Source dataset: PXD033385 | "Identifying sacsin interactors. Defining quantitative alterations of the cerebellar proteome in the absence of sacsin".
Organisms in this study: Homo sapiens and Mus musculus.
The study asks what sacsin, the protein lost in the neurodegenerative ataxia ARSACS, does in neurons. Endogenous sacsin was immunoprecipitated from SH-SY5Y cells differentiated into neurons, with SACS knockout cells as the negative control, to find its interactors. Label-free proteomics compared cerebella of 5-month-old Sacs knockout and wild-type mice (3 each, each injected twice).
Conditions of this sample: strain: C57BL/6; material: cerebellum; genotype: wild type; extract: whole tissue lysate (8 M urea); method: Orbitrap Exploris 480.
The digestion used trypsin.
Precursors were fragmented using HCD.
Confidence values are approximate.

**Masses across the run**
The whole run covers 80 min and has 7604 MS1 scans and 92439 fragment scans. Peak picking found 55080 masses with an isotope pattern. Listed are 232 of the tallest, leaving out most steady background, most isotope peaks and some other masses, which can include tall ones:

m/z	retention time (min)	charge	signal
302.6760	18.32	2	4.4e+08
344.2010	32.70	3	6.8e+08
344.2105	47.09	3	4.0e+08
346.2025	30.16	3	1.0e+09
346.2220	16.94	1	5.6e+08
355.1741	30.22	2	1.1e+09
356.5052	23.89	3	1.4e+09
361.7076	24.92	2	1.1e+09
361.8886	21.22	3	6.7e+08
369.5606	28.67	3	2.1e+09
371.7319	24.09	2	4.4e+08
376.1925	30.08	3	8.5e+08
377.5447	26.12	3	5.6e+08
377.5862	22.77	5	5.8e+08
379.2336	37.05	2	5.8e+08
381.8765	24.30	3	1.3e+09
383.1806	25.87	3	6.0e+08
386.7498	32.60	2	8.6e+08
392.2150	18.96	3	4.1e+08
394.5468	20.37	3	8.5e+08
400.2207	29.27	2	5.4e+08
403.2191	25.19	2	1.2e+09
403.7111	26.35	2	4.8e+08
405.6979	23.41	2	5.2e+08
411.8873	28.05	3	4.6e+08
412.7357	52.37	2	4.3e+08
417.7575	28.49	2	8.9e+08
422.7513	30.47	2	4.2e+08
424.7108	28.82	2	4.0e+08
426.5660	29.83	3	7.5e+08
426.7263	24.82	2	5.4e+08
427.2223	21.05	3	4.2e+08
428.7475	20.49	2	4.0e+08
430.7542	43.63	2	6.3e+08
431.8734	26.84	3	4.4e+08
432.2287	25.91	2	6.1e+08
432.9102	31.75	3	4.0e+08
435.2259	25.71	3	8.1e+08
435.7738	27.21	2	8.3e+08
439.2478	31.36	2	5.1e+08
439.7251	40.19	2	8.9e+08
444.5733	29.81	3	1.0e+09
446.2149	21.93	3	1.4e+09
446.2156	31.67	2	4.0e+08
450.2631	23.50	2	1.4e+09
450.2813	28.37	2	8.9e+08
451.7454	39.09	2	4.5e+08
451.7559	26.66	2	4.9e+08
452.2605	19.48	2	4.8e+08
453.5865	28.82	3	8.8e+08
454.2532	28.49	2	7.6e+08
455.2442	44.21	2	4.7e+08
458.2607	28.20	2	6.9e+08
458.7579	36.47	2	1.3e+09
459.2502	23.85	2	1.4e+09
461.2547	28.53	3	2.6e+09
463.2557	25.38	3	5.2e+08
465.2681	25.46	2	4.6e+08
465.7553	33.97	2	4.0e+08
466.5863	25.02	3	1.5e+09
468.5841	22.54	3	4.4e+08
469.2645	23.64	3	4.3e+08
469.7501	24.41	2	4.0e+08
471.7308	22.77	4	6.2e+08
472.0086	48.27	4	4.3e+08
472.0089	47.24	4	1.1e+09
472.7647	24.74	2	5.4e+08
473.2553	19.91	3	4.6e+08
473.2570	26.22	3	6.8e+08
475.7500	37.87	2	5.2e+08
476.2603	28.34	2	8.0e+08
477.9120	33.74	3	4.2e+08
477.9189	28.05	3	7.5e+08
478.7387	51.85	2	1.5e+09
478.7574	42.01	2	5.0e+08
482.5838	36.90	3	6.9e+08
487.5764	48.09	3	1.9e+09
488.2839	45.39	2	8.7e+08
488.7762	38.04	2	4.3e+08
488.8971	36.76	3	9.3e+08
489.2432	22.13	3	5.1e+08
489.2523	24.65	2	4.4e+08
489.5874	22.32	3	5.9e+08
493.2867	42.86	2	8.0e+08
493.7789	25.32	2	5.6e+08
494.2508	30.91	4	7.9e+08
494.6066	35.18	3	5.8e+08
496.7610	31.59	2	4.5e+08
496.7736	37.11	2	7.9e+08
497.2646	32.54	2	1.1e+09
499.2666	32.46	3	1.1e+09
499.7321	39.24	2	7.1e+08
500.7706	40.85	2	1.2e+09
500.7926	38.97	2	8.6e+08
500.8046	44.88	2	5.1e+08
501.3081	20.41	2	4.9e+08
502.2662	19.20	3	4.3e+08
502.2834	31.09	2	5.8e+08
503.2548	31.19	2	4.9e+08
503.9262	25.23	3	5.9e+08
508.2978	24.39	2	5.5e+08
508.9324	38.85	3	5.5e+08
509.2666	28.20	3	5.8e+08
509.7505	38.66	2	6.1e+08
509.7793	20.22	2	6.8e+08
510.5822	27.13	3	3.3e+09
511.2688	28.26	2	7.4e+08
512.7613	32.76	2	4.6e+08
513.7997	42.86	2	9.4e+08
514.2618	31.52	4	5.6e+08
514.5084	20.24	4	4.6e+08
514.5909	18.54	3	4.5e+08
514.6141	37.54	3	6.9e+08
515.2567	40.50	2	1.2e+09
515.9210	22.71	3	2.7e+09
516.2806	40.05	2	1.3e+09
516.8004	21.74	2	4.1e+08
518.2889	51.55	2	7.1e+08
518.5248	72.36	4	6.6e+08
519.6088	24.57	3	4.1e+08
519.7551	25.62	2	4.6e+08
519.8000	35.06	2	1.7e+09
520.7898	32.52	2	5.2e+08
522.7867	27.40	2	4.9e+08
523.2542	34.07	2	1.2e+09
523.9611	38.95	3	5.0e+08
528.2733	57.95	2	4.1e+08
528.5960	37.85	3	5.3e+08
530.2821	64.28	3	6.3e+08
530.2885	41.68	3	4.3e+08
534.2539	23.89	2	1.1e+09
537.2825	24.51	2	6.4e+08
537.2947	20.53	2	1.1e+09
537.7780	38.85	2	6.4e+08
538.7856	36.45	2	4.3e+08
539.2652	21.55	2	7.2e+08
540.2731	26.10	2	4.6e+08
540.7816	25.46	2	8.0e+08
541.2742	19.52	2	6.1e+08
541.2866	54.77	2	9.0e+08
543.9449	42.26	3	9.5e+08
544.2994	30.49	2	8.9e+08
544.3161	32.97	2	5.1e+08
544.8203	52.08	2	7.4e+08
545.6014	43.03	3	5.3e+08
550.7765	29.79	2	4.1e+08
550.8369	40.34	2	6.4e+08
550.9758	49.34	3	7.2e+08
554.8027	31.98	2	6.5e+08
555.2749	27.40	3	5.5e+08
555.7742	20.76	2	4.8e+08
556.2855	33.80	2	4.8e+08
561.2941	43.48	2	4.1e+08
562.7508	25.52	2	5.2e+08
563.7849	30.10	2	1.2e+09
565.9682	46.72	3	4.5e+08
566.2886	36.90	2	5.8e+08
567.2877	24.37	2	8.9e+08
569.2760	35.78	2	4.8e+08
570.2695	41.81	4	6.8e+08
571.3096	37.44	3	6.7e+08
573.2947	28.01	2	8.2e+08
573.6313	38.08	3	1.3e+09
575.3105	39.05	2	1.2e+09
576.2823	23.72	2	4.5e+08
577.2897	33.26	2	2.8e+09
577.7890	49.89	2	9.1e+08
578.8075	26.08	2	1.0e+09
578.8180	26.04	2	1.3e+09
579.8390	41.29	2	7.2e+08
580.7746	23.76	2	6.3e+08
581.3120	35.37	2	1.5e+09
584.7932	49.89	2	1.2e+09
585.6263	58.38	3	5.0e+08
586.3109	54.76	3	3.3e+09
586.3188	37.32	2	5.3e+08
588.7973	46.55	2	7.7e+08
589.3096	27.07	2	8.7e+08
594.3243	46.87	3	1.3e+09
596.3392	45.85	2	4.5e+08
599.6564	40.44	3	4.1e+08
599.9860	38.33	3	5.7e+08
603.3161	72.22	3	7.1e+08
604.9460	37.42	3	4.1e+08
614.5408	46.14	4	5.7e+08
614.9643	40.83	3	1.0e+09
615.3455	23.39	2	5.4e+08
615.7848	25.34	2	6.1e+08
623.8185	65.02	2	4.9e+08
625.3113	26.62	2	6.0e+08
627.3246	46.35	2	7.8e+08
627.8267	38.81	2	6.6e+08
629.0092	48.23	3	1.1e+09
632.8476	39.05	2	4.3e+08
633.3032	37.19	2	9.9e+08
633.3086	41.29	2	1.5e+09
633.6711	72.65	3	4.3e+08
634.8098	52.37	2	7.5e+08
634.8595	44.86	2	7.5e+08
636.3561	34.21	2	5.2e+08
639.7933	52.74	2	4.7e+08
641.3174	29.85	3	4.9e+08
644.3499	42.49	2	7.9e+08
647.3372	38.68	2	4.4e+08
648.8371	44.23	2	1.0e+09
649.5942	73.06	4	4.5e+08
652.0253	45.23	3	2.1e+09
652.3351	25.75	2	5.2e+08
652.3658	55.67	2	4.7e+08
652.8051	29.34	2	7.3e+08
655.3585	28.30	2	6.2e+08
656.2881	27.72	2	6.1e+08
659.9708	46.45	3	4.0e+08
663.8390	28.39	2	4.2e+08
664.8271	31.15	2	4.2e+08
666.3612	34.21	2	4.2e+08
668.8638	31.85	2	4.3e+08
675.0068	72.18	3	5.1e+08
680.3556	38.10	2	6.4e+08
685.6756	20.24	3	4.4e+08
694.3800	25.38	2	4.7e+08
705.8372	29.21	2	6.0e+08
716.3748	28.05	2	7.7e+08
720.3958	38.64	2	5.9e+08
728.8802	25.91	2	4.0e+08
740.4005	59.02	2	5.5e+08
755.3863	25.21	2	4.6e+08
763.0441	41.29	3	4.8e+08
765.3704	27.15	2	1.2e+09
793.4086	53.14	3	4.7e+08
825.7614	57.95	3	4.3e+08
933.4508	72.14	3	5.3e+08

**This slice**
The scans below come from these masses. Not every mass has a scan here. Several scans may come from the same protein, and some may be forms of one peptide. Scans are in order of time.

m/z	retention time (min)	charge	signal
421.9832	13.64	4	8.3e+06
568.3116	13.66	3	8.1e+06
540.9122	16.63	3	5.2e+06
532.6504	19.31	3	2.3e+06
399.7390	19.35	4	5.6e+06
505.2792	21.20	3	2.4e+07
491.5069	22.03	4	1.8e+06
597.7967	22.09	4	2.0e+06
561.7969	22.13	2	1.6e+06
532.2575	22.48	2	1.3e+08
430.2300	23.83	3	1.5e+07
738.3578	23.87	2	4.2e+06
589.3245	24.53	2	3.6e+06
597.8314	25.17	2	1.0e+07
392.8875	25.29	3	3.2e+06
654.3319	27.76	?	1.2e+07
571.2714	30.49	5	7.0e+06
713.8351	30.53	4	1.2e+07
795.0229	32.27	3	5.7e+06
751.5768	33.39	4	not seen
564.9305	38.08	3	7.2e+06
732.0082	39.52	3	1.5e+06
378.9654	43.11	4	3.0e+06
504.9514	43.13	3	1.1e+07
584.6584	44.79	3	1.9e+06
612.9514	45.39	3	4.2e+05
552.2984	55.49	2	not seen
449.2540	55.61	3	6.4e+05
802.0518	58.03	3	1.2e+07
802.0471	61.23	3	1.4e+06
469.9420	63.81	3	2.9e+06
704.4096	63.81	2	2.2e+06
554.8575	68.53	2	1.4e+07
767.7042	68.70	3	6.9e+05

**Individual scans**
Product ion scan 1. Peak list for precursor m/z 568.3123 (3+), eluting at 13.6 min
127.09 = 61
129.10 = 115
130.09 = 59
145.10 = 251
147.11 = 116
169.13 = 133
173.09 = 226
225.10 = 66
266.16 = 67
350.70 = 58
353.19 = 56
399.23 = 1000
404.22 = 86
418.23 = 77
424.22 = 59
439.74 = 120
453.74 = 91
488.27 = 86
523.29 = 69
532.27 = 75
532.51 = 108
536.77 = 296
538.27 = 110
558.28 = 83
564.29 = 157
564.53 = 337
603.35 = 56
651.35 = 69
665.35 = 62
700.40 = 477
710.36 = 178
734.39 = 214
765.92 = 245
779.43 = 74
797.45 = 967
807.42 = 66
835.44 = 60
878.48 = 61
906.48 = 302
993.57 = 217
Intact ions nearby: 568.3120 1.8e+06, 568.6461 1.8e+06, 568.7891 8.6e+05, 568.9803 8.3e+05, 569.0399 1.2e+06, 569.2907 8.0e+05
Proposed sequence: ATGQSHKPVPPTQVQK
Chance of being right: 99%
Also possible: none in contention
Peaks accounted for:
- y(1) +K, 147.11
- y(5), 603.35
- y(6) +P, 700.40
- y(6)(2+), 350.70
- y(7) +P, 797.45
- y(7)(2+), 399.23
- y(9) +PV, 993.57
- y(14)(2+), 765.92
- b(2) +AT, 173.09
- b(7), 710.36
- b(8) +P, 807.42
- b(9) +V, 906.48
- b(9)(2+), 453.74
- b(13)(2+), 665.35
- y(1)-18, 129.10
- y(1)-17, 130.09
- a(2), 145.10
- a(9), 878.48
- SH internal, 225.10
- HK internal, 266.16
- SHK internal, 353.19
- PPTQ internal, 424.22
- PPTQV internal, 523.29
- PPTQVQ internal, 651.35

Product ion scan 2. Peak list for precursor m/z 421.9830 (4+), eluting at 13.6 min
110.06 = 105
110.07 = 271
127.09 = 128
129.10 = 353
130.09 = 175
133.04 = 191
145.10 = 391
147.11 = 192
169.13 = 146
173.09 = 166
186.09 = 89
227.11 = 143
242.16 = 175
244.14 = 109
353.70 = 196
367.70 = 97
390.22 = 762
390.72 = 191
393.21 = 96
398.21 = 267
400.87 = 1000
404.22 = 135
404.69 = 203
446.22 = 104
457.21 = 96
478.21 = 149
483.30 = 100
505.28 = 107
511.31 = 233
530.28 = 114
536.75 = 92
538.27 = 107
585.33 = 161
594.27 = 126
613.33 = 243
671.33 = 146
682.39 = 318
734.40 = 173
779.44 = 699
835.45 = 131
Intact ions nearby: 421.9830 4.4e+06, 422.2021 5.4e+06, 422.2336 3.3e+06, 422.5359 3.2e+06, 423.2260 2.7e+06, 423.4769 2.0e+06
Proposed sequence: ATGQSHKPVPPT(-h2o)QVQK
Chance of being right: 35%
Also possible: none in contention
Peaks accounted for:
- y(1) +K, 147.11
- y(5), 585.33
- y(6) +P, 682.39
- y(7) +P, 779.44
- y(7)(2+), 390.22
- y(15)(4+), 404.22
- b(2) +AT, 173.09
- y(1)-18, 129.10
- y(1)-17, 130.09
- a(2), 145.10
- PPT(-h2o)QV internal, 505.28
- Imm-H, 110.07

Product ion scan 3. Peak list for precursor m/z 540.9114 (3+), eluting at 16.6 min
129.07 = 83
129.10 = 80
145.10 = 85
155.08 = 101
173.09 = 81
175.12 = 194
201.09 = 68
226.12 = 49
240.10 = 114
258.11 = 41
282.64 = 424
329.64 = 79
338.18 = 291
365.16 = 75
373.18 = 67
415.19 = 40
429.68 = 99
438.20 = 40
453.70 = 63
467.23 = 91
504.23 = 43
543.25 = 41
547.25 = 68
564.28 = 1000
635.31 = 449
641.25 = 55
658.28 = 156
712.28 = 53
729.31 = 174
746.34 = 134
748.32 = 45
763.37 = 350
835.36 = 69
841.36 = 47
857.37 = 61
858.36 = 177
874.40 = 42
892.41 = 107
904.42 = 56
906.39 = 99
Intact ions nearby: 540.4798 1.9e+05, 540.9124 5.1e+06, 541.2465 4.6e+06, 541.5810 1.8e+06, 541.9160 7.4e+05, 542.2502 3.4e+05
Proposed sequence: NGKDQDAEQAPEYR
Chance of being right: 99%
Also possible: none in contention
Peaks accounted for:
- y(1) +R, 175.12
- y(2) +Y, 338.18
- y(3) +E, 467.23
- y(4) +P, 564.28
- y(4)(2+), 282.64
- y(5) +A, 635.31
- y(6) +Q, 763.37
- y(7) +E, 892.41
- b(4), 415.19
- b(5) +Q, 543.25
- b(6) +D, 658.28
- b(6)(2+), 329.64
- b(7) +A, 729.31
- b(7)(2+), 365.16
- b(8) +E, 858.36
- b(8)(2+), 429.68
- y(4)-17, 547.25
- y(6)-17, 746.34
- y(6)-18(2+), 373.18
- y(7)-18, 874.40
- y(7)-17(2+), 438.20
- b(6)-17, 641.25
- b(7)-17, 712.28
- AE-28 internal, 173.09
- AE internal, 201.09
- EQ-18 internal, 240.10
- EQ internal, 258.11

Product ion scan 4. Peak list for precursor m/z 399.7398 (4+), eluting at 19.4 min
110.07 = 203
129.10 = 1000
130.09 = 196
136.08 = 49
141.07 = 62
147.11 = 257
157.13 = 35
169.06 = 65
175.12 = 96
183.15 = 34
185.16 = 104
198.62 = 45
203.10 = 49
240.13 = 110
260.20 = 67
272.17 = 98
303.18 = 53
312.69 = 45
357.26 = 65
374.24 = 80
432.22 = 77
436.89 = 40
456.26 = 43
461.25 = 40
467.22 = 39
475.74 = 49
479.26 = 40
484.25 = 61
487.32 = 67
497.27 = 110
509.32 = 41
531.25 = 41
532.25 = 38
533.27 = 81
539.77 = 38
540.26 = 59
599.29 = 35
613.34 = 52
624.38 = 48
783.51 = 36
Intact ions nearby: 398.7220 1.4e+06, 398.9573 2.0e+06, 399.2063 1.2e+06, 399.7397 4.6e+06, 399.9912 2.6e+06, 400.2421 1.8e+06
Proposed sequence: VIQTHPHANKLPLK
Chance of being right: 90%
Also possible: none in contention
Peaks accounted for:
- y(1) +K, 147.11
- y(2) +L, 260.20
- y(3) +P, 357.26
- y(7), 783.51
- y(9)(2+) +PH, 509.32
- y(1)-18, 129.10
- y(1)-17, 130.09
- a(2), 185.16
- Imm-H, 110.07

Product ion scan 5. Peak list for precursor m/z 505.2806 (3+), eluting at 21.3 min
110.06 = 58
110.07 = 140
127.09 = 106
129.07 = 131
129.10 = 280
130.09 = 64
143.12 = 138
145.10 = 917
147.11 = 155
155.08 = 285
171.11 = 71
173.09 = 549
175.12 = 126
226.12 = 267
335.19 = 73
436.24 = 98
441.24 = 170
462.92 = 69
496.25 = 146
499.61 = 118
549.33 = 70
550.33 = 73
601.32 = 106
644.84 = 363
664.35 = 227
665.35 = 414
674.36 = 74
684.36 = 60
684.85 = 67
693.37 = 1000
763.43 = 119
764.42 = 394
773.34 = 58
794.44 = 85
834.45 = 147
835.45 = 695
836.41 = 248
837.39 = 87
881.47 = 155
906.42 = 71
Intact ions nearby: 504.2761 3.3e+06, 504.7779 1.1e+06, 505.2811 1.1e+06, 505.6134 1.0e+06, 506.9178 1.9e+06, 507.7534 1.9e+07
Proposed sequence: KPSSLGNRPSAPFR
Chance of being right: 90%
Also possible: none in contention
Peaks accounted for:
- y(1) +R, 175.12
- y(6), 674.36
- y(11)(2+), 601.32
- y(12)(2+) +S, 644.84
- y(13)(2+) +P, 693.37
- b(7), 684.36
- y(13)-17(2+), 684.85
- precursor-17(3+), 499.61
Probable second peptide in the scan: ATAVDITTSK, 2+, precursor 503.77. Ions: y(1) 147.11, b(2) 173.09, y(3) 335.19, y(4) 436.24, y(5) 549.33, y(6) 664.35, y(8) 834.45

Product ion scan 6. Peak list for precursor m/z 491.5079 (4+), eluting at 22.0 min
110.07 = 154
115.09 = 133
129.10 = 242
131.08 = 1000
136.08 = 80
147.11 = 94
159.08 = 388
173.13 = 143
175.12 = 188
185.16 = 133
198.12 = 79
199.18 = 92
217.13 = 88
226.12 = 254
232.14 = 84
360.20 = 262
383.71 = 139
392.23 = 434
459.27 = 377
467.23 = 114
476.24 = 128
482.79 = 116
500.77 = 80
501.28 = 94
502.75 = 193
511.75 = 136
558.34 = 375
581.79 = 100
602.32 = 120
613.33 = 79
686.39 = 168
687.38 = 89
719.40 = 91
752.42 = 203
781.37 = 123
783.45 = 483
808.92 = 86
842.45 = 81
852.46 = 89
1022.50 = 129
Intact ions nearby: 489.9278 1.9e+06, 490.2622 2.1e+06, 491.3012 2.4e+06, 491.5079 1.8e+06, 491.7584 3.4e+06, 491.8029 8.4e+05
Proposed sequence: SATSDIRPGHSAPQVVQGR
Chance of being right: 99%
Also possible: none in contention
Peaks accounted for:
- y(1) +R, 175.12
- y(2) +G, 232.14
- y(3) +Q, 360.20
- y(4) +V, 459.27
- y(5) +V, 558.34
- y(6) +Q, 686.39
- y(7) +P, 783.45
- y(7)(2+), 392.23
- y(14)(3+), 501.28
- y(15)(2+) +D, 808.92
- y(16)(2+) +S, 852.46
- y(17)(3+) +T, 602.32
- b(2) +SA, 159.08
- b(10), 1022.50
- b(10)(2+), 511.75
- y(7)-17(2+), 383.71
- b(10)-18(2+), 502.75
- b(12)-18(2+), 581.79
- a(2), 131.08
- PQ-28 internal, 198.12
- PQ internal, 226.12
- Imm-H, 110.07

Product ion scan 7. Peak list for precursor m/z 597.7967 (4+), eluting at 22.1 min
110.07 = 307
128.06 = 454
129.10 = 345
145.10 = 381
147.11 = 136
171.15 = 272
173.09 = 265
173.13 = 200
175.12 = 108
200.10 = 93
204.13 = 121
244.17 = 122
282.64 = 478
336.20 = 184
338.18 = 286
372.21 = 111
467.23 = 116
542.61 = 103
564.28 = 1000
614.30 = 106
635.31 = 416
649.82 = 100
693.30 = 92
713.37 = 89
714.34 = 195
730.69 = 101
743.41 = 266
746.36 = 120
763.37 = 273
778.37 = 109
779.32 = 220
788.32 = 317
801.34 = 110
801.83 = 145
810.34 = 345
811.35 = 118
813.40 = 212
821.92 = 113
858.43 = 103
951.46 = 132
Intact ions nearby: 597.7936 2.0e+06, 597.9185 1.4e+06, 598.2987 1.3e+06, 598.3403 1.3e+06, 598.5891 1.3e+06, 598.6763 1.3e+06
Against scan 3, this peptide measures about 767.45 Da heavier. Shared peaks include that scan's y(1), y(2), y(3), y(4), y(4)(2+), y(5) and y(6). Moved by the same mass, divided by the ion's charge: that scan's b(6)(2+) to 713.37 (b(12)(2+) here), b(8)(2+) to 813.40 (b(14)(2+) here).
Proposed sequence: VVHLYRNGKDQDAEQAPEYR
Chance of being right: 90%
Also possible: none in contention
Peaks accounted for:
- y(1) +R, 175.12
- y(2) +Y, 338.18
- y(3) +E, 467.23
- y(4) +P, 564.28
- y(4)(2+), 282.64
- y(5) +A, 635.31
- y(6) +Q, 763.37
- b(3) +VVH, 336.20
- b(12)(2+), 713.37
- b(14)(2+) +AE, 813.40
- b(14)(3+), 542.61
- a(2), 171.15
- QA internal, 200.10
- Imm-H, 110.07

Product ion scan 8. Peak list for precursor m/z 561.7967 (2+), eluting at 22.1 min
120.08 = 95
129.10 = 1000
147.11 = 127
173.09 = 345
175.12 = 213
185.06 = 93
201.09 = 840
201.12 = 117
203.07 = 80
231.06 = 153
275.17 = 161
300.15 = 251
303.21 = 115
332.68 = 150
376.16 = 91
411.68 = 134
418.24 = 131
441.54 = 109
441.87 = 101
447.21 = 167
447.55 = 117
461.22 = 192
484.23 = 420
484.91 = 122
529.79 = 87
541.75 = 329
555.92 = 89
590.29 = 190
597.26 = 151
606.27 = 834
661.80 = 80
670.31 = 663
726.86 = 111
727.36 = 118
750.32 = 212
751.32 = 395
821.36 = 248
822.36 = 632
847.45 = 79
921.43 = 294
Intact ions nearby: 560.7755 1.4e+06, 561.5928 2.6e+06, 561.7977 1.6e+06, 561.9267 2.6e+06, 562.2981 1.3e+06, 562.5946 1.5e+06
Proposed sequence: KM(ox)EPVVFEK
Chance of being right: 60%
Also possible: none in contention
Peaks accounted for:
- y(1) +K, 147.11
- b(7), 847.45
- y(1)-18, 129.10
- Imm-F, 120.08

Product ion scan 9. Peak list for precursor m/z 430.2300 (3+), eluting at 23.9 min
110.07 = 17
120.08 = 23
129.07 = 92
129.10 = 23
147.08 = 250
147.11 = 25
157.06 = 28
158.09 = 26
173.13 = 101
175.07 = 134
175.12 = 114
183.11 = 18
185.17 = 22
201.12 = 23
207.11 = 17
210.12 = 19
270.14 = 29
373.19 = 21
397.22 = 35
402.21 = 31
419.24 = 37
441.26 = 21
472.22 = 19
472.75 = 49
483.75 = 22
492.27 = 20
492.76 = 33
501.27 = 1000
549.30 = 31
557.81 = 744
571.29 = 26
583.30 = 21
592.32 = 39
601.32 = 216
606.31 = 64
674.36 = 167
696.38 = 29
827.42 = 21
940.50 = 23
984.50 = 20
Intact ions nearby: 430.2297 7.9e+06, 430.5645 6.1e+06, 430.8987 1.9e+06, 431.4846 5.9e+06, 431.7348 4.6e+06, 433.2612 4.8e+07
Compared with scan 5, this peptide measures about 225.15 Da lighter. Recurring here: that scan's y(1), y(6) and y(11)(2+).
Proposed sequence: SSLGNRPSAPFR
Chance of being right: 99%
Also possible: none in contention
Peaks accounted for:
- y(1) +R, 175.12
- y(3) +PF, 419.24
- y(3)(2+), 210.12
- y(6) +PSA, 674.36
- y(8)(2+) +NR, 472.75
- y(9)(2+) +G, 501.27
- y(10)(2+) +L, 557.81
- y(11)(2+) +S, 601.32
- b(2) +SS, 175.07
- y(1)-17, 158.09
- y(3)-17, 402.21
- y(9)-17, 984.50
- y(9)-18(2+), 492.27
- y(9)-17(2+), 492.76
- y(10)-17(2+), 549.30
- y(11)-18(2+), 592.32
- b(2)-18, 157.06
- b(3)-18, 270.14
- a(2), 147.08
- SL-28 internal, 173.13
- SL-18 internal, 183.11
- SL internal, 201.12
- LGNR internal, 441.26
- Imm-F, 120.08

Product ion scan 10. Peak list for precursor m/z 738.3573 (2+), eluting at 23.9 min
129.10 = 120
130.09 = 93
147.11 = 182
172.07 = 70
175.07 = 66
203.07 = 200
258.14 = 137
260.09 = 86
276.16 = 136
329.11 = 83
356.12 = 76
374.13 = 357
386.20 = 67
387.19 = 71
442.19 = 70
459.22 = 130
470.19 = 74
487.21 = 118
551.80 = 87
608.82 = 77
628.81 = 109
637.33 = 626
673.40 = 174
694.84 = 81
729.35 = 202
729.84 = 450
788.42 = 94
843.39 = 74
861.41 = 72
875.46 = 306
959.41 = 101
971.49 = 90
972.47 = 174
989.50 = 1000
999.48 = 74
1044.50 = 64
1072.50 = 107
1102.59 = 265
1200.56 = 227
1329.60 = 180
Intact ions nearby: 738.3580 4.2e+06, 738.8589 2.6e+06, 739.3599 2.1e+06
Proposed sequence: GREEESDQIREK
Chance of being right: 85%
Also possible: none in contention
Peaks accounted for:
- y(1) +K, 147.11
- y(2) +E, 276.16
- y(5) +QIR, 673.40
- y(6) +D, 788.42
- y(7) +S, 875.46
- b(10), 1200.56
- b(11) +E, 1329.60
- y(1)-18, 129.10
- y(1)-17, 130.09
- y(2)-18, 258.14
- y(6)-17(2+), 386.20
- precursor-18(2+), 729.35
- precursor-17(2+), 729.84

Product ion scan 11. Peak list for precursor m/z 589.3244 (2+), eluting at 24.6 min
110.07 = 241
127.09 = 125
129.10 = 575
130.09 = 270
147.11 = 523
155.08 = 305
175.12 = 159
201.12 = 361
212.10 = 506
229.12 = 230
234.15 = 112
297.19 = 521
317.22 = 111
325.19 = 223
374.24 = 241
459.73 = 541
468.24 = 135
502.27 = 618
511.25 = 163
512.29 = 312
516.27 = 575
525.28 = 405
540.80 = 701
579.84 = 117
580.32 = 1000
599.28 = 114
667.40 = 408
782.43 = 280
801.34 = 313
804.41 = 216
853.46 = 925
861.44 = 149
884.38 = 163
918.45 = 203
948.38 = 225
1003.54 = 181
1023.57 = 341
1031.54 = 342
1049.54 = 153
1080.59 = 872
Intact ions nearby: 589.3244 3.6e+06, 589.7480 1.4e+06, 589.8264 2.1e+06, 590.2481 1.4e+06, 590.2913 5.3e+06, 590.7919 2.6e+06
Proposed sequence: PGGIADRHGGLK
Chance of being right: 99%
Also possible: none in contention
Peaks accounted for:
- y(1) +K, 147.11
- y(3) +GL, 317.22
- y(4) +G, 374.24
- y(6) +RH, 667.40
- y(7) +D, 782.43
- y(8) +A, 853.46
- y(10) +GI, 1023.57
- y(10)(2+), 512.29
- y(11) +G, 1080.59
- y(11)(2+), 540.80
- b(2) +PG, 155.08
- b(3) +G, 212.10
- b(4) +I, 325.19
- b(6) +AD, 511.25
- b(8) +RH, 804.41
- b(9) +G, 861.44
- b(10) +G, 918.45
- b(10)(2+), 459.73
- b(11) +L, 1031.54
- b(11)(2+), 516.27
- y(1)-18, 129.10
- y(1)-17, 130.09
- a(2), 127.09
- a(4), 297.19
- a(11), 1003.54
- precursor-18(2+), 580.32
- Imm-H, 110.07

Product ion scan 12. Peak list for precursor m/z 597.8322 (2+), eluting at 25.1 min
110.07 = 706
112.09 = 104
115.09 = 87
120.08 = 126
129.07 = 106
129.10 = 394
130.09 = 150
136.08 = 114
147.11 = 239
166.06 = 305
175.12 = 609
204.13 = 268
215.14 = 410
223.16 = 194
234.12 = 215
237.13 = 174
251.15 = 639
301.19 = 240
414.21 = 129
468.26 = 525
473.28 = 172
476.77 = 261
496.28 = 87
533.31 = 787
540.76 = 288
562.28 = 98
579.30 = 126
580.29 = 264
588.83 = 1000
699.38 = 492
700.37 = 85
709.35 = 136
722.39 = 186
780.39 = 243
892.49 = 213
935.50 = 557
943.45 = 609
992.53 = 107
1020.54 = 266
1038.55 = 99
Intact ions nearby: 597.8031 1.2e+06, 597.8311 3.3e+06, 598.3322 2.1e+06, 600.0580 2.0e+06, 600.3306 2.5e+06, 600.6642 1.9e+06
Proposed sequence: ELPRPEGLQR
Chance of being right: 99%
Also possible: none in contention
Peaks accounted for:
- y(1) +R, 175.12
- y(4) +GLQ, 473.28
- y(6) +PE, 699.38
- y(8)(2+) +PR, 476.77
- y(9)(2+) +L, 533.31
- b(4), 496.28
- b(6) +PE, 722.39
- b(8) +GL, 892.49
- b(9) +Q, 1020.54
- y(8)-17, 935.50
- y(8)-17(2+), 468.26
- a(2), 215.14
- precursor-18(2+), 588.83
- Imm-R-17, 112.09

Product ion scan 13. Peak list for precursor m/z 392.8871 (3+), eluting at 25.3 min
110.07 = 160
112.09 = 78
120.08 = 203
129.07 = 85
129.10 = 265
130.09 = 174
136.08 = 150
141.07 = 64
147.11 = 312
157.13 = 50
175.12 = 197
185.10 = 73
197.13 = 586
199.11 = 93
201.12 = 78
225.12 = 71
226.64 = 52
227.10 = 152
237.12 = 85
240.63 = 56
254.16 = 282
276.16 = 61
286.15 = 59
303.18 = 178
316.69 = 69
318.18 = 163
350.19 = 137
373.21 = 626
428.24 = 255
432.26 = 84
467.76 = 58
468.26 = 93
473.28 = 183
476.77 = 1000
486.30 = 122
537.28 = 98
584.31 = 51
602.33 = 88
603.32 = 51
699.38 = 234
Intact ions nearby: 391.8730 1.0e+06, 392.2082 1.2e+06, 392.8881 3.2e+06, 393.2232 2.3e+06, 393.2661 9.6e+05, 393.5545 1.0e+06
Relative to scan 12, this peptide measures about 18.01 Da lighter. Shared peaks include that scan's y(1), y(4), y(6) and y(8)(2+).
Proposed sequence: (pyro)-ELPRPEGLQR
Chance of being right: 70%
Also possible: none in contention
Peaks accounted for:
- y(1) +R, 175.12
- y(2) +Q, 303.18
- y(4) +GL, 473.28
- y(5) +E, 602.33
- y(6) +P, 699.38
- y(6)(2+), 350.19
- y(7)(2+) +R, 428.24
- y(8)(2+) +P, 476.77
- y(8)(3+), 318.18
- b(2) +(pyro)-EL, 225.12
- y(2)-17, 286.15
- y(5)-18, 584.31
- y(8)-18(2+), 467.76
- y(8)-17(2+), 468.26
- a(2), 197.13
- PE-28 internal, 199.11
- PE internal, 227.10
- PR internal, 254.16
- PRPEG internal, 537.28
- Imm-R-17, 112.09

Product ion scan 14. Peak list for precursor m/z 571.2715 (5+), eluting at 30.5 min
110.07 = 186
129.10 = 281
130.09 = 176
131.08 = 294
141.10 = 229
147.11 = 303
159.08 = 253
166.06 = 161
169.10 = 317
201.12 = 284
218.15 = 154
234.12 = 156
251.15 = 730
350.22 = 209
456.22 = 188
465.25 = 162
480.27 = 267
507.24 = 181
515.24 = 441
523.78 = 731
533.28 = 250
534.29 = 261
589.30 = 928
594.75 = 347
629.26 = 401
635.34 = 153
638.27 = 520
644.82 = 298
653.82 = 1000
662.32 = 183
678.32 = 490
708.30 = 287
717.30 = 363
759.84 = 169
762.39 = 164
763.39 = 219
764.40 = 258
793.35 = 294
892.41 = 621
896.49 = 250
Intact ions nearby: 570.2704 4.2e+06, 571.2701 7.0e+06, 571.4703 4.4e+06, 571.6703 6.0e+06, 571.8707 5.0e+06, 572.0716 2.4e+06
Proposed sequence: ASPALGSGHHDGSGDSLEMSSLDRAQAAK
Chance of being right: 90%
Also possible: none in contention
Peaks accounted for:
- y(1) +K, 147.11
- y(2) +A, 218.15
- y(9)(2+), 480.27
- y(10)(2+) +S, 523.78
- y(11)(2+) +M, 589.30
- y(12)(2+) +E, 653.82
- b(2) +AS, 159.08
- b(16)(2+), 717.30
- y(1)-18, 129.10
- y(1)-17, 130.09
- y(2)-17, 201.12
- y(12)-18(2+), 644.82
- b(16)-18(2+), 708.30
- a(2), 131.08
- PA-28 internal, 141.10
- PA internal, 169.10
- Imm-H, 110.07

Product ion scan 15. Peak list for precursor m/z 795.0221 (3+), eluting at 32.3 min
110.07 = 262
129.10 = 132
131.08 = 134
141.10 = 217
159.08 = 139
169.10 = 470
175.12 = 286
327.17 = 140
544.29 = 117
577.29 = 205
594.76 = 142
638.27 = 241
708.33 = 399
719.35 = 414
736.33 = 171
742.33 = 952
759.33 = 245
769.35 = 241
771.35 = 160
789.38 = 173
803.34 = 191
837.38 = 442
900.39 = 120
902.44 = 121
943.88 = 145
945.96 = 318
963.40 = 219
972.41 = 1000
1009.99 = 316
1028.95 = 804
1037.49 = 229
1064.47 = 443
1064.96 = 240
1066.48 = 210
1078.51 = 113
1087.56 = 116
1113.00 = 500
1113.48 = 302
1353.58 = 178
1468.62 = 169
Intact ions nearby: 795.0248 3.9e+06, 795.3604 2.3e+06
Proposed sequence: ASPALGSGHHDGSGDSLEMSSLDR
Chance of being right: 99%
Also possible: none in contention
Peaks accounted for:
- y(1) +R, 175.12
- y(5), 577.29
- y(6) +M, 708.33
- y(7) +E, 837.38
- y(9) +SL, 1037.49
- y(14), 1468.62
- y(15)(2+) +H, 803.34
- y(17)(2+) +GH, 900.39
- y(19)(2+) +GS, 972.41
- y(20)(2+) +L, 1028.95
- y(21)(2+) +A, 1064.47
- y(22)(2+) +P, 1113.00
- y(22)(3+), 742.33
- y(23)(3+) +S, 771.35
- b(2) +AS, 159.08
- b(4) +PA, 327.17
- y(19)-18(2+), 963.40
- a(2), 131.08
- PA-28 internal, 141.10
- PA internal, 169.10
- Imm-H, 110.07

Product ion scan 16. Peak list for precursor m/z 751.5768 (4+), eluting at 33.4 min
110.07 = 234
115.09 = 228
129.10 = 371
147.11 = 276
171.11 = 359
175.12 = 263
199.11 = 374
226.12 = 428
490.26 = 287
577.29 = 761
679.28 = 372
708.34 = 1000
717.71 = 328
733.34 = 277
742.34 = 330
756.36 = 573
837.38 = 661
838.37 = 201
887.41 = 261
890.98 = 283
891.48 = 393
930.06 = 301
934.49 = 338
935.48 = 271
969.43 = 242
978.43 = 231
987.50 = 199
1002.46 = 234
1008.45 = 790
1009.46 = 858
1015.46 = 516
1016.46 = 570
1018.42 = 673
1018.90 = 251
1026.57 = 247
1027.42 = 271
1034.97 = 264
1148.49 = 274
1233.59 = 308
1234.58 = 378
Relative to scan 15, this peptide measures about 620.23 Da heavier. Shared peaks include scan 15's y(1), y(5), y(6), y(7) and y(22)(3+).
Proposed sequence: TPEGRAS(ph)PALGSGHHDGSGDSLEMSSLDR
Chance of being right: 75%
Also possible: none in contention
Peaks accounted for:
- y(1) +R, 175.12
- y(4) +SLD, 490.26
- y(5) +S, 577.29
- y(6) +M, 708.34
- y(7) +E, 837.38
- y(22)(3+), 742.34
- b(2) +TP, 199.11
- b(21)(2+), 1027.42
- b(23)(2+) +LE, 1148.49
- b(21)-98(2+), 978.43
- b(21)-18(2+), 1018.42
- b(21)-17(2+), 1018.90
- b(22)-98(2+), 1034.97
- a(2), 171.11
- Imm-H, 110.07

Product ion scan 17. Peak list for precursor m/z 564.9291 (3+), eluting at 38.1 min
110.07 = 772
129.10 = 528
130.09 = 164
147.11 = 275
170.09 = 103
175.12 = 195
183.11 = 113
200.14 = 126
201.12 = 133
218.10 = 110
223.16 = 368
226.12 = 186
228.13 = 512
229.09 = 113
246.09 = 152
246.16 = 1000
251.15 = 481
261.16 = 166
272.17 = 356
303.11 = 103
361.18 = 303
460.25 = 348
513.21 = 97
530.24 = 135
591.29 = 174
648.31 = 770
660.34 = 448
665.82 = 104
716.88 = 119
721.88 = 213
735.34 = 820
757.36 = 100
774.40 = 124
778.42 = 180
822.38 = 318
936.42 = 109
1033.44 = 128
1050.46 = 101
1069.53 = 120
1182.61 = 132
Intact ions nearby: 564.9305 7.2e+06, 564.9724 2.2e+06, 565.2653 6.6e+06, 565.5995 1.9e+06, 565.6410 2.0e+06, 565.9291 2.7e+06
Proposed sequence: INMNGINNSSGMVDAR
Chance of being right: 99%
Also possible: none in contention
Peaks accounted for:
- y(1) +R, 175.12
- y(2) +A, 246.16
- y(3) +D, 361.18
- y(4) +V, 460.25
- y(5) +M, 591.29
- y(6) +G, 648.31
- y(7) +S, 735.34
- y(8) +S, 822.38
- y(9) +N, 936.42
- y(10) +N, 1050.46
- b(2) +IN, 228.13
- b(5) +MNG, 530.24
- b(7) +IN, 757.36
- y(10)-17, 1033.44
- b(5)-17, 513.21
- a(2), 200.14
- NM-28 internal, 218.10
- NN internal, 229.09
- NM internal, 246.09
- MNG internal, 303.11

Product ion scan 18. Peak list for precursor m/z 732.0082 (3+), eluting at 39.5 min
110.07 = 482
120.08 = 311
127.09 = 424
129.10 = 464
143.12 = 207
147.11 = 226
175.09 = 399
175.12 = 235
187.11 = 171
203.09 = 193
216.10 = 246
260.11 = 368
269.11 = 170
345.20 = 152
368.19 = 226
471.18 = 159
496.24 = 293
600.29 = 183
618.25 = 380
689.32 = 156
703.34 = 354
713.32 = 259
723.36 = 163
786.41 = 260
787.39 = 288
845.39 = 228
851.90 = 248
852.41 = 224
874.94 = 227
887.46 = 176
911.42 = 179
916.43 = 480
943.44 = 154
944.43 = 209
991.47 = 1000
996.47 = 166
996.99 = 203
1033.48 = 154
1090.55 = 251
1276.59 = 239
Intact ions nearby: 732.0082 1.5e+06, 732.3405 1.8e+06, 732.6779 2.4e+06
Proposed sequence: AMGIETSDIADVPSDTSKNDK
Chance of being right: 90%
Also possible: none in contention
Peaks accounted for:
- y(1) +K, 147.11
- y(9), 991.47
- y(9)(2+), 496.24
- y(10) +V, 1090.55
- y(12) +AD, 1276.59
- y(17)(2+), 911.42
- y(19)(2+) +GI, 996.47
- b(2) +AM, 203.09
- b(3) +G, 260.11
- y(1)-18, 129.10
- a(2), 175.09

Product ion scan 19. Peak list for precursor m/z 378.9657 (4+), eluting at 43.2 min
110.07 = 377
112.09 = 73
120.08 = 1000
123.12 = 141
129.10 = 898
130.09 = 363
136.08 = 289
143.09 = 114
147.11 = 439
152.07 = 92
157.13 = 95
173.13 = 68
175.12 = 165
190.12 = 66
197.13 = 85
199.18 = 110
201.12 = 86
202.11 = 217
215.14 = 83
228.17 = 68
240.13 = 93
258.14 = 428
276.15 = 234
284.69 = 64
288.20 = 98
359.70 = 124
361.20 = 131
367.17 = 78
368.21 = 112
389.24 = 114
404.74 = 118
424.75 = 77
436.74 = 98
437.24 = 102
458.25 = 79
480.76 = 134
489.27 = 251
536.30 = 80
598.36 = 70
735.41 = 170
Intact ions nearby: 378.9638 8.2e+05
Proposed sequence: KVQLEHLEFLEK
Chance of being right: 99%
Also possible: none in contention
Peaks accounted for:
- y(1) +K, 147.11
- y(2) +E, 276.15
- y(3) +L, 389.24
- y(4) +F, 536.30
- y(7)(2+) +HLE, 458.25
- b(2) +KV, 228.17
- b(5) +QLE, 598.36
- b(6) +H, 735.41
- b(6)(2+), 368.21
- b(7)(2+) +L, 424.75
- b(8)(2+) +E, 489.27
- y(1)-18, 129.10
- y(1)-17, 130.09
- y(2)-18, 258.14
- b(6)-17(2+), 359.70
- b(8)-17(2+), 480.76
- Imm-H, 110.07
- Imm-F, 120.08

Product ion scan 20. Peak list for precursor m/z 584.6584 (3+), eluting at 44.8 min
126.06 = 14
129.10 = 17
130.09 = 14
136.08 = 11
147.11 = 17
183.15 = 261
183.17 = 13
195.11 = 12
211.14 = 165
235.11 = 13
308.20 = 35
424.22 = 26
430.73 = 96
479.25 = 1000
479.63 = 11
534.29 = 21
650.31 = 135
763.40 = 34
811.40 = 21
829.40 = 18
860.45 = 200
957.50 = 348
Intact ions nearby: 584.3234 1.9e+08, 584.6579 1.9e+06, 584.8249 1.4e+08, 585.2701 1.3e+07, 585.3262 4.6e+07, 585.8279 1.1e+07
Proposed sequence: KKVNPDLPIATEPSSR
Chance of being right: 60%
Also possible: none in contention
Peaks accounted for:
- y(8), 860.45
- y(8)(2+), 430.73
- y(9) +P, 957.50
- y(9)(2+), 479.25
- b(2)(2+) +KK, 129.10
- LP-28 internal, 183.15
- LP internal, 211.14

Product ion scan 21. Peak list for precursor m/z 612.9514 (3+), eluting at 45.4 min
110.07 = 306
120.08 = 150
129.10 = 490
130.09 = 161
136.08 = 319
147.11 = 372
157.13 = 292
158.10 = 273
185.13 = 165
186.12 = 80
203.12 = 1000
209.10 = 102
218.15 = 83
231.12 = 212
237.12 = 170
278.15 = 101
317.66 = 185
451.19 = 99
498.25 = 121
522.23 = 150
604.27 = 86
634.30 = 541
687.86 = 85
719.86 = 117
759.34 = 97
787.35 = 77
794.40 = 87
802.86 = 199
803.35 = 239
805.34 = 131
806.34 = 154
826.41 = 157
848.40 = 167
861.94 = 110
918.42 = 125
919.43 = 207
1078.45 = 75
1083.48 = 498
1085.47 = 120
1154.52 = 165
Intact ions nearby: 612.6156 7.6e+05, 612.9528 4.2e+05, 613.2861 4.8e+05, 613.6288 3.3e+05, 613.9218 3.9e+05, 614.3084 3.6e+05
Relative to scan 18, this peptide measures about 357.17 Da lighter. Recurring here: that scan's y(1). Shifted by that mass, divided by the ion's charge: scan 18's y(9) to 634.30 (y(6) here), y(9)(2+) to 317.66 (y(6)(2+) here), y(12) to 919.43 (y(9) here).
Proposed sequence: AMGIETSDIADVPSDTSK
Chance of being right: 90%
Also possible: none in contention
Peaks accounted for:
- y(1) +K, 147.11
- y(6), 634.30
- y(6)(2+), 317.66
- y(8) +DV, 848.40
- y(9) +A, 919.43
- b(8), 805.34
- b(9) +I, 918.42
- y(1)-18, 129.10
- y(1)-17, 130.09

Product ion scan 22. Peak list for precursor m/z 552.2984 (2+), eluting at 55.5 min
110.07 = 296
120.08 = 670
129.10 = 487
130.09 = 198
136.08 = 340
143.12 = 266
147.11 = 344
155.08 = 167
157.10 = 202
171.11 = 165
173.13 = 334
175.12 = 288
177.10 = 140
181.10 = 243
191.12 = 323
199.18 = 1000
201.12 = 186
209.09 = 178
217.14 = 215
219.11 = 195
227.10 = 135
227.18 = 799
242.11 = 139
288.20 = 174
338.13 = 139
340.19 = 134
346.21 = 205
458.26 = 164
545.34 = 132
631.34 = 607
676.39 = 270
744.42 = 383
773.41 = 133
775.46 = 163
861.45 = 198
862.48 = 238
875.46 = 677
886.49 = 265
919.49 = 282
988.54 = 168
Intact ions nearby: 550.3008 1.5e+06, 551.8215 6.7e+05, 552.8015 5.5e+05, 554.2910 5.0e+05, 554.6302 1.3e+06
Proposed sequence: SPGSVMLVSAR
Chance of being right: 85%
Also possible: none in contention
Peaks accounted for:
- y(1) +R, 175.12
- y(5), 545.34
- y(6) +M, 676.39
- y(7) +V, 775.46
- y(8) +S, 862.48
- y(9) +G, 919.49
- b(3) +SPG, 242.11
- a(2), 157.10

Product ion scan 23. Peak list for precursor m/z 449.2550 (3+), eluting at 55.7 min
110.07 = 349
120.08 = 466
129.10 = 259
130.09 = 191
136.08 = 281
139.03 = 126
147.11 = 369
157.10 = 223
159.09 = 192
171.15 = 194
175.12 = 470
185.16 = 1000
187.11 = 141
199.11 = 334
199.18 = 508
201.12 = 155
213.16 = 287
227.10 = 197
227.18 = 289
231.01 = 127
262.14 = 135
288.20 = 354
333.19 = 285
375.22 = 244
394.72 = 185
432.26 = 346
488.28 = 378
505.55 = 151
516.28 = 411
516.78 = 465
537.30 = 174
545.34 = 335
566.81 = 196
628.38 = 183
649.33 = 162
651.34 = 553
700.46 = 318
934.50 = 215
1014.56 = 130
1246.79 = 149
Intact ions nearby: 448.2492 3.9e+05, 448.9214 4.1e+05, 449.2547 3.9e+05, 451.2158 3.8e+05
Proposed sequence: LLSPGSVM(ox)LVSAR
Chance of being right: 99%
Also possible: none in contention
Peaks accounted for:
- y(1) +R, 175.12
- y(3) +SA, 333.19
- y(4) +V, 432.26
- y(5) +L, 545.34
- y(10)(2+), 516.78
- b(2) +LL, 227.18
- y(6)-64, 628.38
- b(6)-18, 537.30
- a(2), 199.18

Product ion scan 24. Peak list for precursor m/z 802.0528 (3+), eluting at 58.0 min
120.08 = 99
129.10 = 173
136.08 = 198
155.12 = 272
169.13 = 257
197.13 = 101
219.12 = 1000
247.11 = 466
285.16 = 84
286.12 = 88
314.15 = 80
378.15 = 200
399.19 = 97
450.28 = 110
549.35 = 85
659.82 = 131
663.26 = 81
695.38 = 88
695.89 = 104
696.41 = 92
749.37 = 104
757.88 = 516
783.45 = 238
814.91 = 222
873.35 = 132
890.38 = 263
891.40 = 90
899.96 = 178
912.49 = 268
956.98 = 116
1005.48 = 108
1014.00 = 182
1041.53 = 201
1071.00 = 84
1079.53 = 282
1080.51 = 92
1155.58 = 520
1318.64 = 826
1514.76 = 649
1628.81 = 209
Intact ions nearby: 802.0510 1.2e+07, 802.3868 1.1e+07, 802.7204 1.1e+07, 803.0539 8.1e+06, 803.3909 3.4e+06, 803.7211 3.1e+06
Proposed sequence: M(ox)VMNNGLNPVYNEESFVFRK
Chance of being right: 99%
Also possible: none in contention
Peaks accounted for:
- y(3) +FRK, 450.28
- y(4) +V, 549.35
- y(5) +F, 696.41
- y(6) +S, 783.45
- y(7) +E, 912.49
- y(8) +E, 1041.53
- y(9) +N, 1155.58
- y(10) +Y, 1318.64
- y(10)(2+), 659.82
- y(12) +PV, 1514.76
- y(12)(2+), 757.88
- y(13) +N, 1628.81
- y(13)(2+), 814.91
- y(15)(2+) +GL, 899.96
- y(16)(2+) +N, 956.98
- y(17)(2+) +N, 1014.00
- y(18)(2+) +M, 1079.53
- b(2) +M(ox)V, 247.11
- b(3) +M, 378.15
- b(6) +NNG, 663.26
- b(8) +LN, 890.38
- y(1)-18, 129.10
- y(12)-17(2+), 749.37
- y(17)-17(2+), 1005.48
- y(18)-17(2+), 1071.00
- b(3)-64, 314.15
- b(8)-17, 873.35
- a(2), 219.12
- PV-28 internal, 169.13
- PV internal, 197.13
- NGL internal, 285.16
- NNG internal, 286.12
- NNGL internal, 399.19
- Imm-F, 120.08
- Imm-Y, 136.08

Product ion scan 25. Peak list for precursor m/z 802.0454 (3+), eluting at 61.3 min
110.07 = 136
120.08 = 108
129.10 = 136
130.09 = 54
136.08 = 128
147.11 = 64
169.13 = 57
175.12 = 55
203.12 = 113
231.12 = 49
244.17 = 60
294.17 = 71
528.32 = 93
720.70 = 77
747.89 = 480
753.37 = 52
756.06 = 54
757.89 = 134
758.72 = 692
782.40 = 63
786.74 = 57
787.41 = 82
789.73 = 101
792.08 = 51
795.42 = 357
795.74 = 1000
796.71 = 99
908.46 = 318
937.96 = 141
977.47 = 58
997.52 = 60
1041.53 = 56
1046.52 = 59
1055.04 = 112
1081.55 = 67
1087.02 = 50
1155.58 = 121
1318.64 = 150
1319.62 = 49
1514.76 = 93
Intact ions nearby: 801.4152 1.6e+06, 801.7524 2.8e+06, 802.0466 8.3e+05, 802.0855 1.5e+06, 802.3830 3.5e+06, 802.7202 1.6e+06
The same precursor as scan 24, but 3 min later. A modification may sit on another residue here, which would move the fragments between the two sites. The peaks in common include scan 24's y(8), y(9), y(10), y(12) and y(12)(2+).
Proposed sequence: MVM(ox)NNGLNPVYNEESFVFRK
Chance of being right: 85%
Also possible: none in contention
Peaks accounted for:
- y(1) +K, 147.11
- y(8), 1041.53
- y(9) +N, 1155.58
- y(10) +Y, 1318.64
- y(12) +PV, 1514.76
- y(12)(2+), 757.89
- b(2) +MV, 231.12
- y(1)-18, 129.10
- y(1)-17, 130.09
- a(2), 203.12
- Imm-F, 120.08
- Imm-Y, 136.08

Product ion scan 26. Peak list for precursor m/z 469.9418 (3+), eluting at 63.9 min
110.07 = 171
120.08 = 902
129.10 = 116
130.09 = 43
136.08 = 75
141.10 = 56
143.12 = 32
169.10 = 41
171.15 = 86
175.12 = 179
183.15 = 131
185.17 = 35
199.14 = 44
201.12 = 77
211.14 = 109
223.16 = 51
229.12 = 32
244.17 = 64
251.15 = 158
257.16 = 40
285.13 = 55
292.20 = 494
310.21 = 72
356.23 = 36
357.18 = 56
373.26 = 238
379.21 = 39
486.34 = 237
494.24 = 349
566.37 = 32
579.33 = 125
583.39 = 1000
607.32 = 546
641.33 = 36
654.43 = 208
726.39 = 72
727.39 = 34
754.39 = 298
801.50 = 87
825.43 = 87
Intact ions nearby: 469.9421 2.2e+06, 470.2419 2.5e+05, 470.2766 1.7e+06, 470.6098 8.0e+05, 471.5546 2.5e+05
Proposed sequence: HLQDLFAPLVVR
Chance of being right: 99%
Also possible: none in contention
Peaks accounted for:
- y(1) +R, 175.12
- y(3) +VV, 373.26
- y(4) +L, 486.34
- y(5) +P, 583.39
- y(5)(2+), 292.20
- y(6) +A, 654.43
- y(7) +F, 801.50
- b(2) +HL, 251.15
- b(3) +Q, 379.21
- b(4) +D, 494.24
- b(5) +L, 607.32
- b(6) +F, 754.39
- b(7) +A, 825.43
- y(2)-17, 257.16
- y(3)-17, 356.23
- y(5)-17, 566.37
- a(2), 223.16
- a(5), 579.33
- a(6), 726.39
- AP-28 internal, 141.10
- AP internal, 169.10
- VV-28 internal, 171.15
- PL-28 internal, 183.15
- VV internal, 199.14
- DL-28 internal, 201.12
- PL internal, 211.14
- DL internal, 229.12
- PLV internal, 310.21
- LQD internal, 357.18
- Imm-H, 110.07
- Imm-F, 120.08

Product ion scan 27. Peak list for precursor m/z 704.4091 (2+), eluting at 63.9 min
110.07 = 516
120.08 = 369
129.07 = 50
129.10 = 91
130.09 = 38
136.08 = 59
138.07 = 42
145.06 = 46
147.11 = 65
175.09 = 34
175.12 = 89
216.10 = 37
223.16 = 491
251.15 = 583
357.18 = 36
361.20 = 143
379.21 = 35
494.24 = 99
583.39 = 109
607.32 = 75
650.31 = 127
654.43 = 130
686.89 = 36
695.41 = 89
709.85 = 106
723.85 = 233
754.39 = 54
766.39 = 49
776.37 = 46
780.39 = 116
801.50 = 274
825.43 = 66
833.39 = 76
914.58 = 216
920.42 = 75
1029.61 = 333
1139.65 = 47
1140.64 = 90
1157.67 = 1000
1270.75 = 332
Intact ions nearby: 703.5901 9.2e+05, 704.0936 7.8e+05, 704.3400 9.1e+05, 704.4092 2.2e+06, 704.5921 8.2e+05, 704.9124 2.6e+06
The same neutral mass as scan 26, at another charge and at about the same time. Shared peaks include scan 26's b(4), b(5), b(6), b(7), y(1), y(5), y(6) and y(7).
Proposed sequence: HLQDLFAPLVVR
Chance of being right: 99%
Also possible: none in contention
Peaks accounted for:
- y(1) +R, 175.12
- y(5), 583.39
- y(6) +A, 654.43
- y(7) +F, 801.50
- y(8) +L, 914.58
- y(9) +D, 1029.61
- y(10) +Q, 1157.67
- y(11) +L, 1270.75
- b(2) +HL, 251.15
- b(3) +Q, 379.21
- b(4) +D, 494.24
- b(5) +L, 607.32
- b(6) +F, 754.39
- b(7) +A, 825.43
- y(10)-18, 1139.65
- y(10)-17, 1140.64
- b(3)-18, 361.20
- a(2), 223.16
- precursor-18(2+), 695.41
- LQD internal, 357.18
- Imm-H, 110.07
- Imm-F, 120.08

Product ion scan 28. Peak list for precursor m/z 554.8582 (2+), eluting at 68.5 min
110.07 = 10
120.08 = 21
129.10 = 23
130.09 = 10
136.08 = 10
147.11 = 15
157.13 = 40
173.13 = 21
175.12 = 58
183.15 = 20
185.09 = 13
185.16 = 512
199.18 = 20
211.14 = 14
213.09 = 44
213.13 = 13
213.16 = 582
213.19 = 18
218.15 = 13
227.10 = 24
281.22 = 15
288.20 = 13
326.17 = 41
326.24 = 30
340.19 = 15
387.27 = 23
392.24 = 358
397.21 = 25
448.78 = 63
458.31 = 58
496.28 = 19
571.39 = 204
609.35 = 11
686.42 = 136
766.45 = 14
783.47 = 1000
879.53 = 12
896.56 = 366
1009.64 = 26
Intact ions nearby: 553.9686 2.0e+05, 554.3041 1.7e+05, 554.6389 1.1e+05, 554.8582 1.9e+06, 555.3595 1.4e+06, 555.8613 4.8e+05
Proposed sequence: VILPDLAVLR
Chance of being right: 99%
Also possible: none in contention
Peaks accounted for:
- y(1) +R, 175.12
- y(2) +L, 288.20
- y(3) +V, 387.27
- y(4) +A, 458.31
- y(5) +L, 571.39
- y(6) +D, 686.42
- y(7) +P, 783.47
- y(7)(2+), 392.24
- y(8) +L, 896.56
- y(8)(2+), 448.78
- y(9) +I, 1009.64
- b(2) +VI, 213.16
- b(3) +L, 326.24
- y(7)-17, 766.45
- y(8)-17, 879.53
- a(2), 185.16
- LP-28 internal, 183.15
- PD-28 internal, 185.09
- LP internal, 211.14
- PD internal, 213.09
- LPD internal, 326.17
- PDLA internal, 397.21
- PDLAV internal, 496.28

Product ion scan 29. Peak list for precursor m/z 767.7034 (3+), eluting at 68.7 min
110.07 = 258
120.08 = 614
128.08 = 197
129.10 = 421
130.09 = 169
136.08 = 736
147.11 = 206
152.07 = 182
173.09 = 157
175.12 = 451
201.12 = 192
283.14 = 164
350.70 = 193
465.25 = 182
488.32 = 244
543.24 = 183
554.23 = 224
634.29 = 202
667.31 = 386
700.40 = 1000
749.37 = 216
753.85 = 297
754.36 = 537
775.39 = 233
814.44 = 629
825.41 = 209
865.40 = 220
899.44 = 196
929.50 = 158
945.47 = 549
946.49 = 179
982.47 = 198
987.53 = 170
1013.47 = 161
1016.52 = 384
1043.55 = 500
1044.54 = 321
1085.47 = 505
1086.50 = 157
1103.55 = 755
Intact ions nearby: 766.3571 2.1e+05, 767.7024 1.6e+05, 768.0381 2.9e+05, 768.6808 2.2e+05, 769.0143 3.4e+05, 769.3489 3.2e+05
Proposed sequence: SHSNQLVTDCISAMNPDTVLR
Chance of being right: 99%
Also possible: none in contention
Peaks accounted for:
- y(1) +R, 175.12
- y(4) +TVL, 488.32
- y(6) +PD, 700.40
- y(6)(2+), 350.70
- y(7) +N, 814.44
- y(8) +M, 945.47
- y(9) +A, 1016.52
- y(10) +S, 1103.55
- b(5), 554.23
- b(6) +L, 667.31
- b(9) +VTD, 982.47
- b(10) +C, 1085.47
- b(10)(2+), 543.24
- b(7)-17, 749.37
- b(12)-18(2+), 634.29
- VT internal, 201.12
- Imm-H, 110.07

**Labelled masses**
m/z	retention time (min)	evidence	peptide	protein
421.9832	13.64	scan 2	ATGQSHKPVPPT(-h2o)QVQK (only a guess)	Cadps, if the peptide is right
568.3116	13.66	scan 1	ATGQSHKPVPPTQVQK	Cadps
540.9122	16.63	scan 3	NGKDQDAEQAPEYR	Mog
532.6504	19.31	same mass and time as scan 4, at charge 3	VIQTHPHANKLPLK	Setd3
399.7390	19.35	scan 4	VIQTHPHANKLPLK	Setd3
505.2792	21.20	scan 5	KPSSLGNRPSAPFR	Gprc5b
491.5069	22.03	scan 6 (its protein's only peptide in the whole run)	SATSDIRPGHSAPQVVQGR	Nhsl2 (rests on one peptide)
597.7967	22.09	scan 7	VVHLYRNGKDQDAEQAPEYR	Mog
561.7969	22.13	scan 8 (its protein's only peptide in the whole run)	KM(ox)EPVVFEK (uncertain)	Smap2, if the peptide is right (rests on one peptide)
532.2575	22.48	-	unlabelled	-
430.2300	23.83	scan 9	SSLGNRPSAPFR	Gprc5b
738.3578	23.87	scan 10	GREEESDQIREK	DHX38
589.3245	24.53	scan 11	PGGIADRHGGLK	Lin7c
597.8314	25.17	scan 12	ELPRPEGLQR	Spr
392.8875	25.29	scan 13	(pyro)-ELPRPEGLQR (uncertain)	Spr, if the peptide is right
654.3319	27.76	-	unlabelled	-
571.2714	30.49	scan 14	ASPALGSGHHDGSGDSLEMSSLDRAQAAK	Tomm70
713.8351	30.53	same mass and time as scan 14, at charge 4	ASPALGSGHHDGSGDSLEMSSLDRAQAAK	Tomm70
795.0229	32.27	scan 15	ASPALGSGHHDGSGDSLEMSSLDR	Tomm70
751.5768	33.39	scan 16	TPEGRAS(ph)PALGSGHHDGSGDSLEMSSLDR (uncertain)	Tomm70, if the peptide is right
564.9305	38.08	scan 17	INMNGINNSSGMVDAR	Ube2v2
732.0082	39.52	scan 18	AMGIETSDIADVPSDTSKNDK	Plcb4
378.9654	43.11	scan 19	KVQLEHLEFLEK	Plcb4
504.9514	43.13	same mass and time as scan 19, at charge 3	KVQLEHLEFLEK	Plcb4
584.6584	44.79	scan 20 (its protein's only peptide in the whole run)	KKVNPDLPIATEPSSR (uncertain)	ZFR2, if the peptide is right (rests on one peptide)
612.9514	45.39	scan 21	AMGIETSDIADVPSDTSK	Plcb4
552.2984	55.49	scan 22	SPGSVMLVSAR	Spr
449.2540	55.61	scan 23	LLSPGSVM(ox)LVSAR	Spr
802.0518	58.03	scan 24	M(ox)VMNNGLNPVYNEESFVFRK	Plcb4
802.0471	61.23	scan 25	MVM(ox)NNGLNPVYNEESFVFRK	Plcb4
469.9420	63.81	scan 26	HLQDLFAPLVVR	Cadps
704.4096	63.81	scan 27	HLQDLFAPLVVR	Cadps
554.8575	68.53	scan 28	VILPDLAVLR	Plcb4
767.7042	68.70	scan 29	SHSNQLVTDCISAMNPDTVLR	Bpnt1

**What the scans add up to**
- Scans 1, 26 and 27: 2 peptides of Calcium-dependent secretion activator 1 (Cadps, Q80TJ1). These scans cover residues 620-635 and 974-985 of its 1355 residues. Scan 2 may belong here too.
- Scans 3 and 7: 2 peptides of Myelin-oligodendrocyte glycoprotein (Mog, Q61885). These scans cover residues 75-94 of its 246 residues.
- Scans 5 and 9: 2 peptides of G-protein coupled receptor family C group 5 member B (Gprc5b, Q923Z0). These scans cover residues 366-379 of its 410 residues.
- Scans 12, 22 and 23: 3 peptides of Sepiapterin reductase (Spr, Q64105). These scans cover residues 31-43 and 86-95 of its 261 residues. Scan 13 may belong here too.
- Scans 14 and 15: 2 peptides of Mitochondrial import receptor subunit TOM70 (Tomm70, Q9CZW5). These scans cover residues 93-121 of its 611 residues. Scan 16 may belong here too.
- Scans 18, 19, 21, 24, 25 and 28: 5 peptides of 1-phosphatidylinositol 4,5-bisphosphate phosphodiesterase (Plcb4, Q91UZ1). These scans cover residues 742-771, 854-874 and 1138-1149 of its 1175 residues.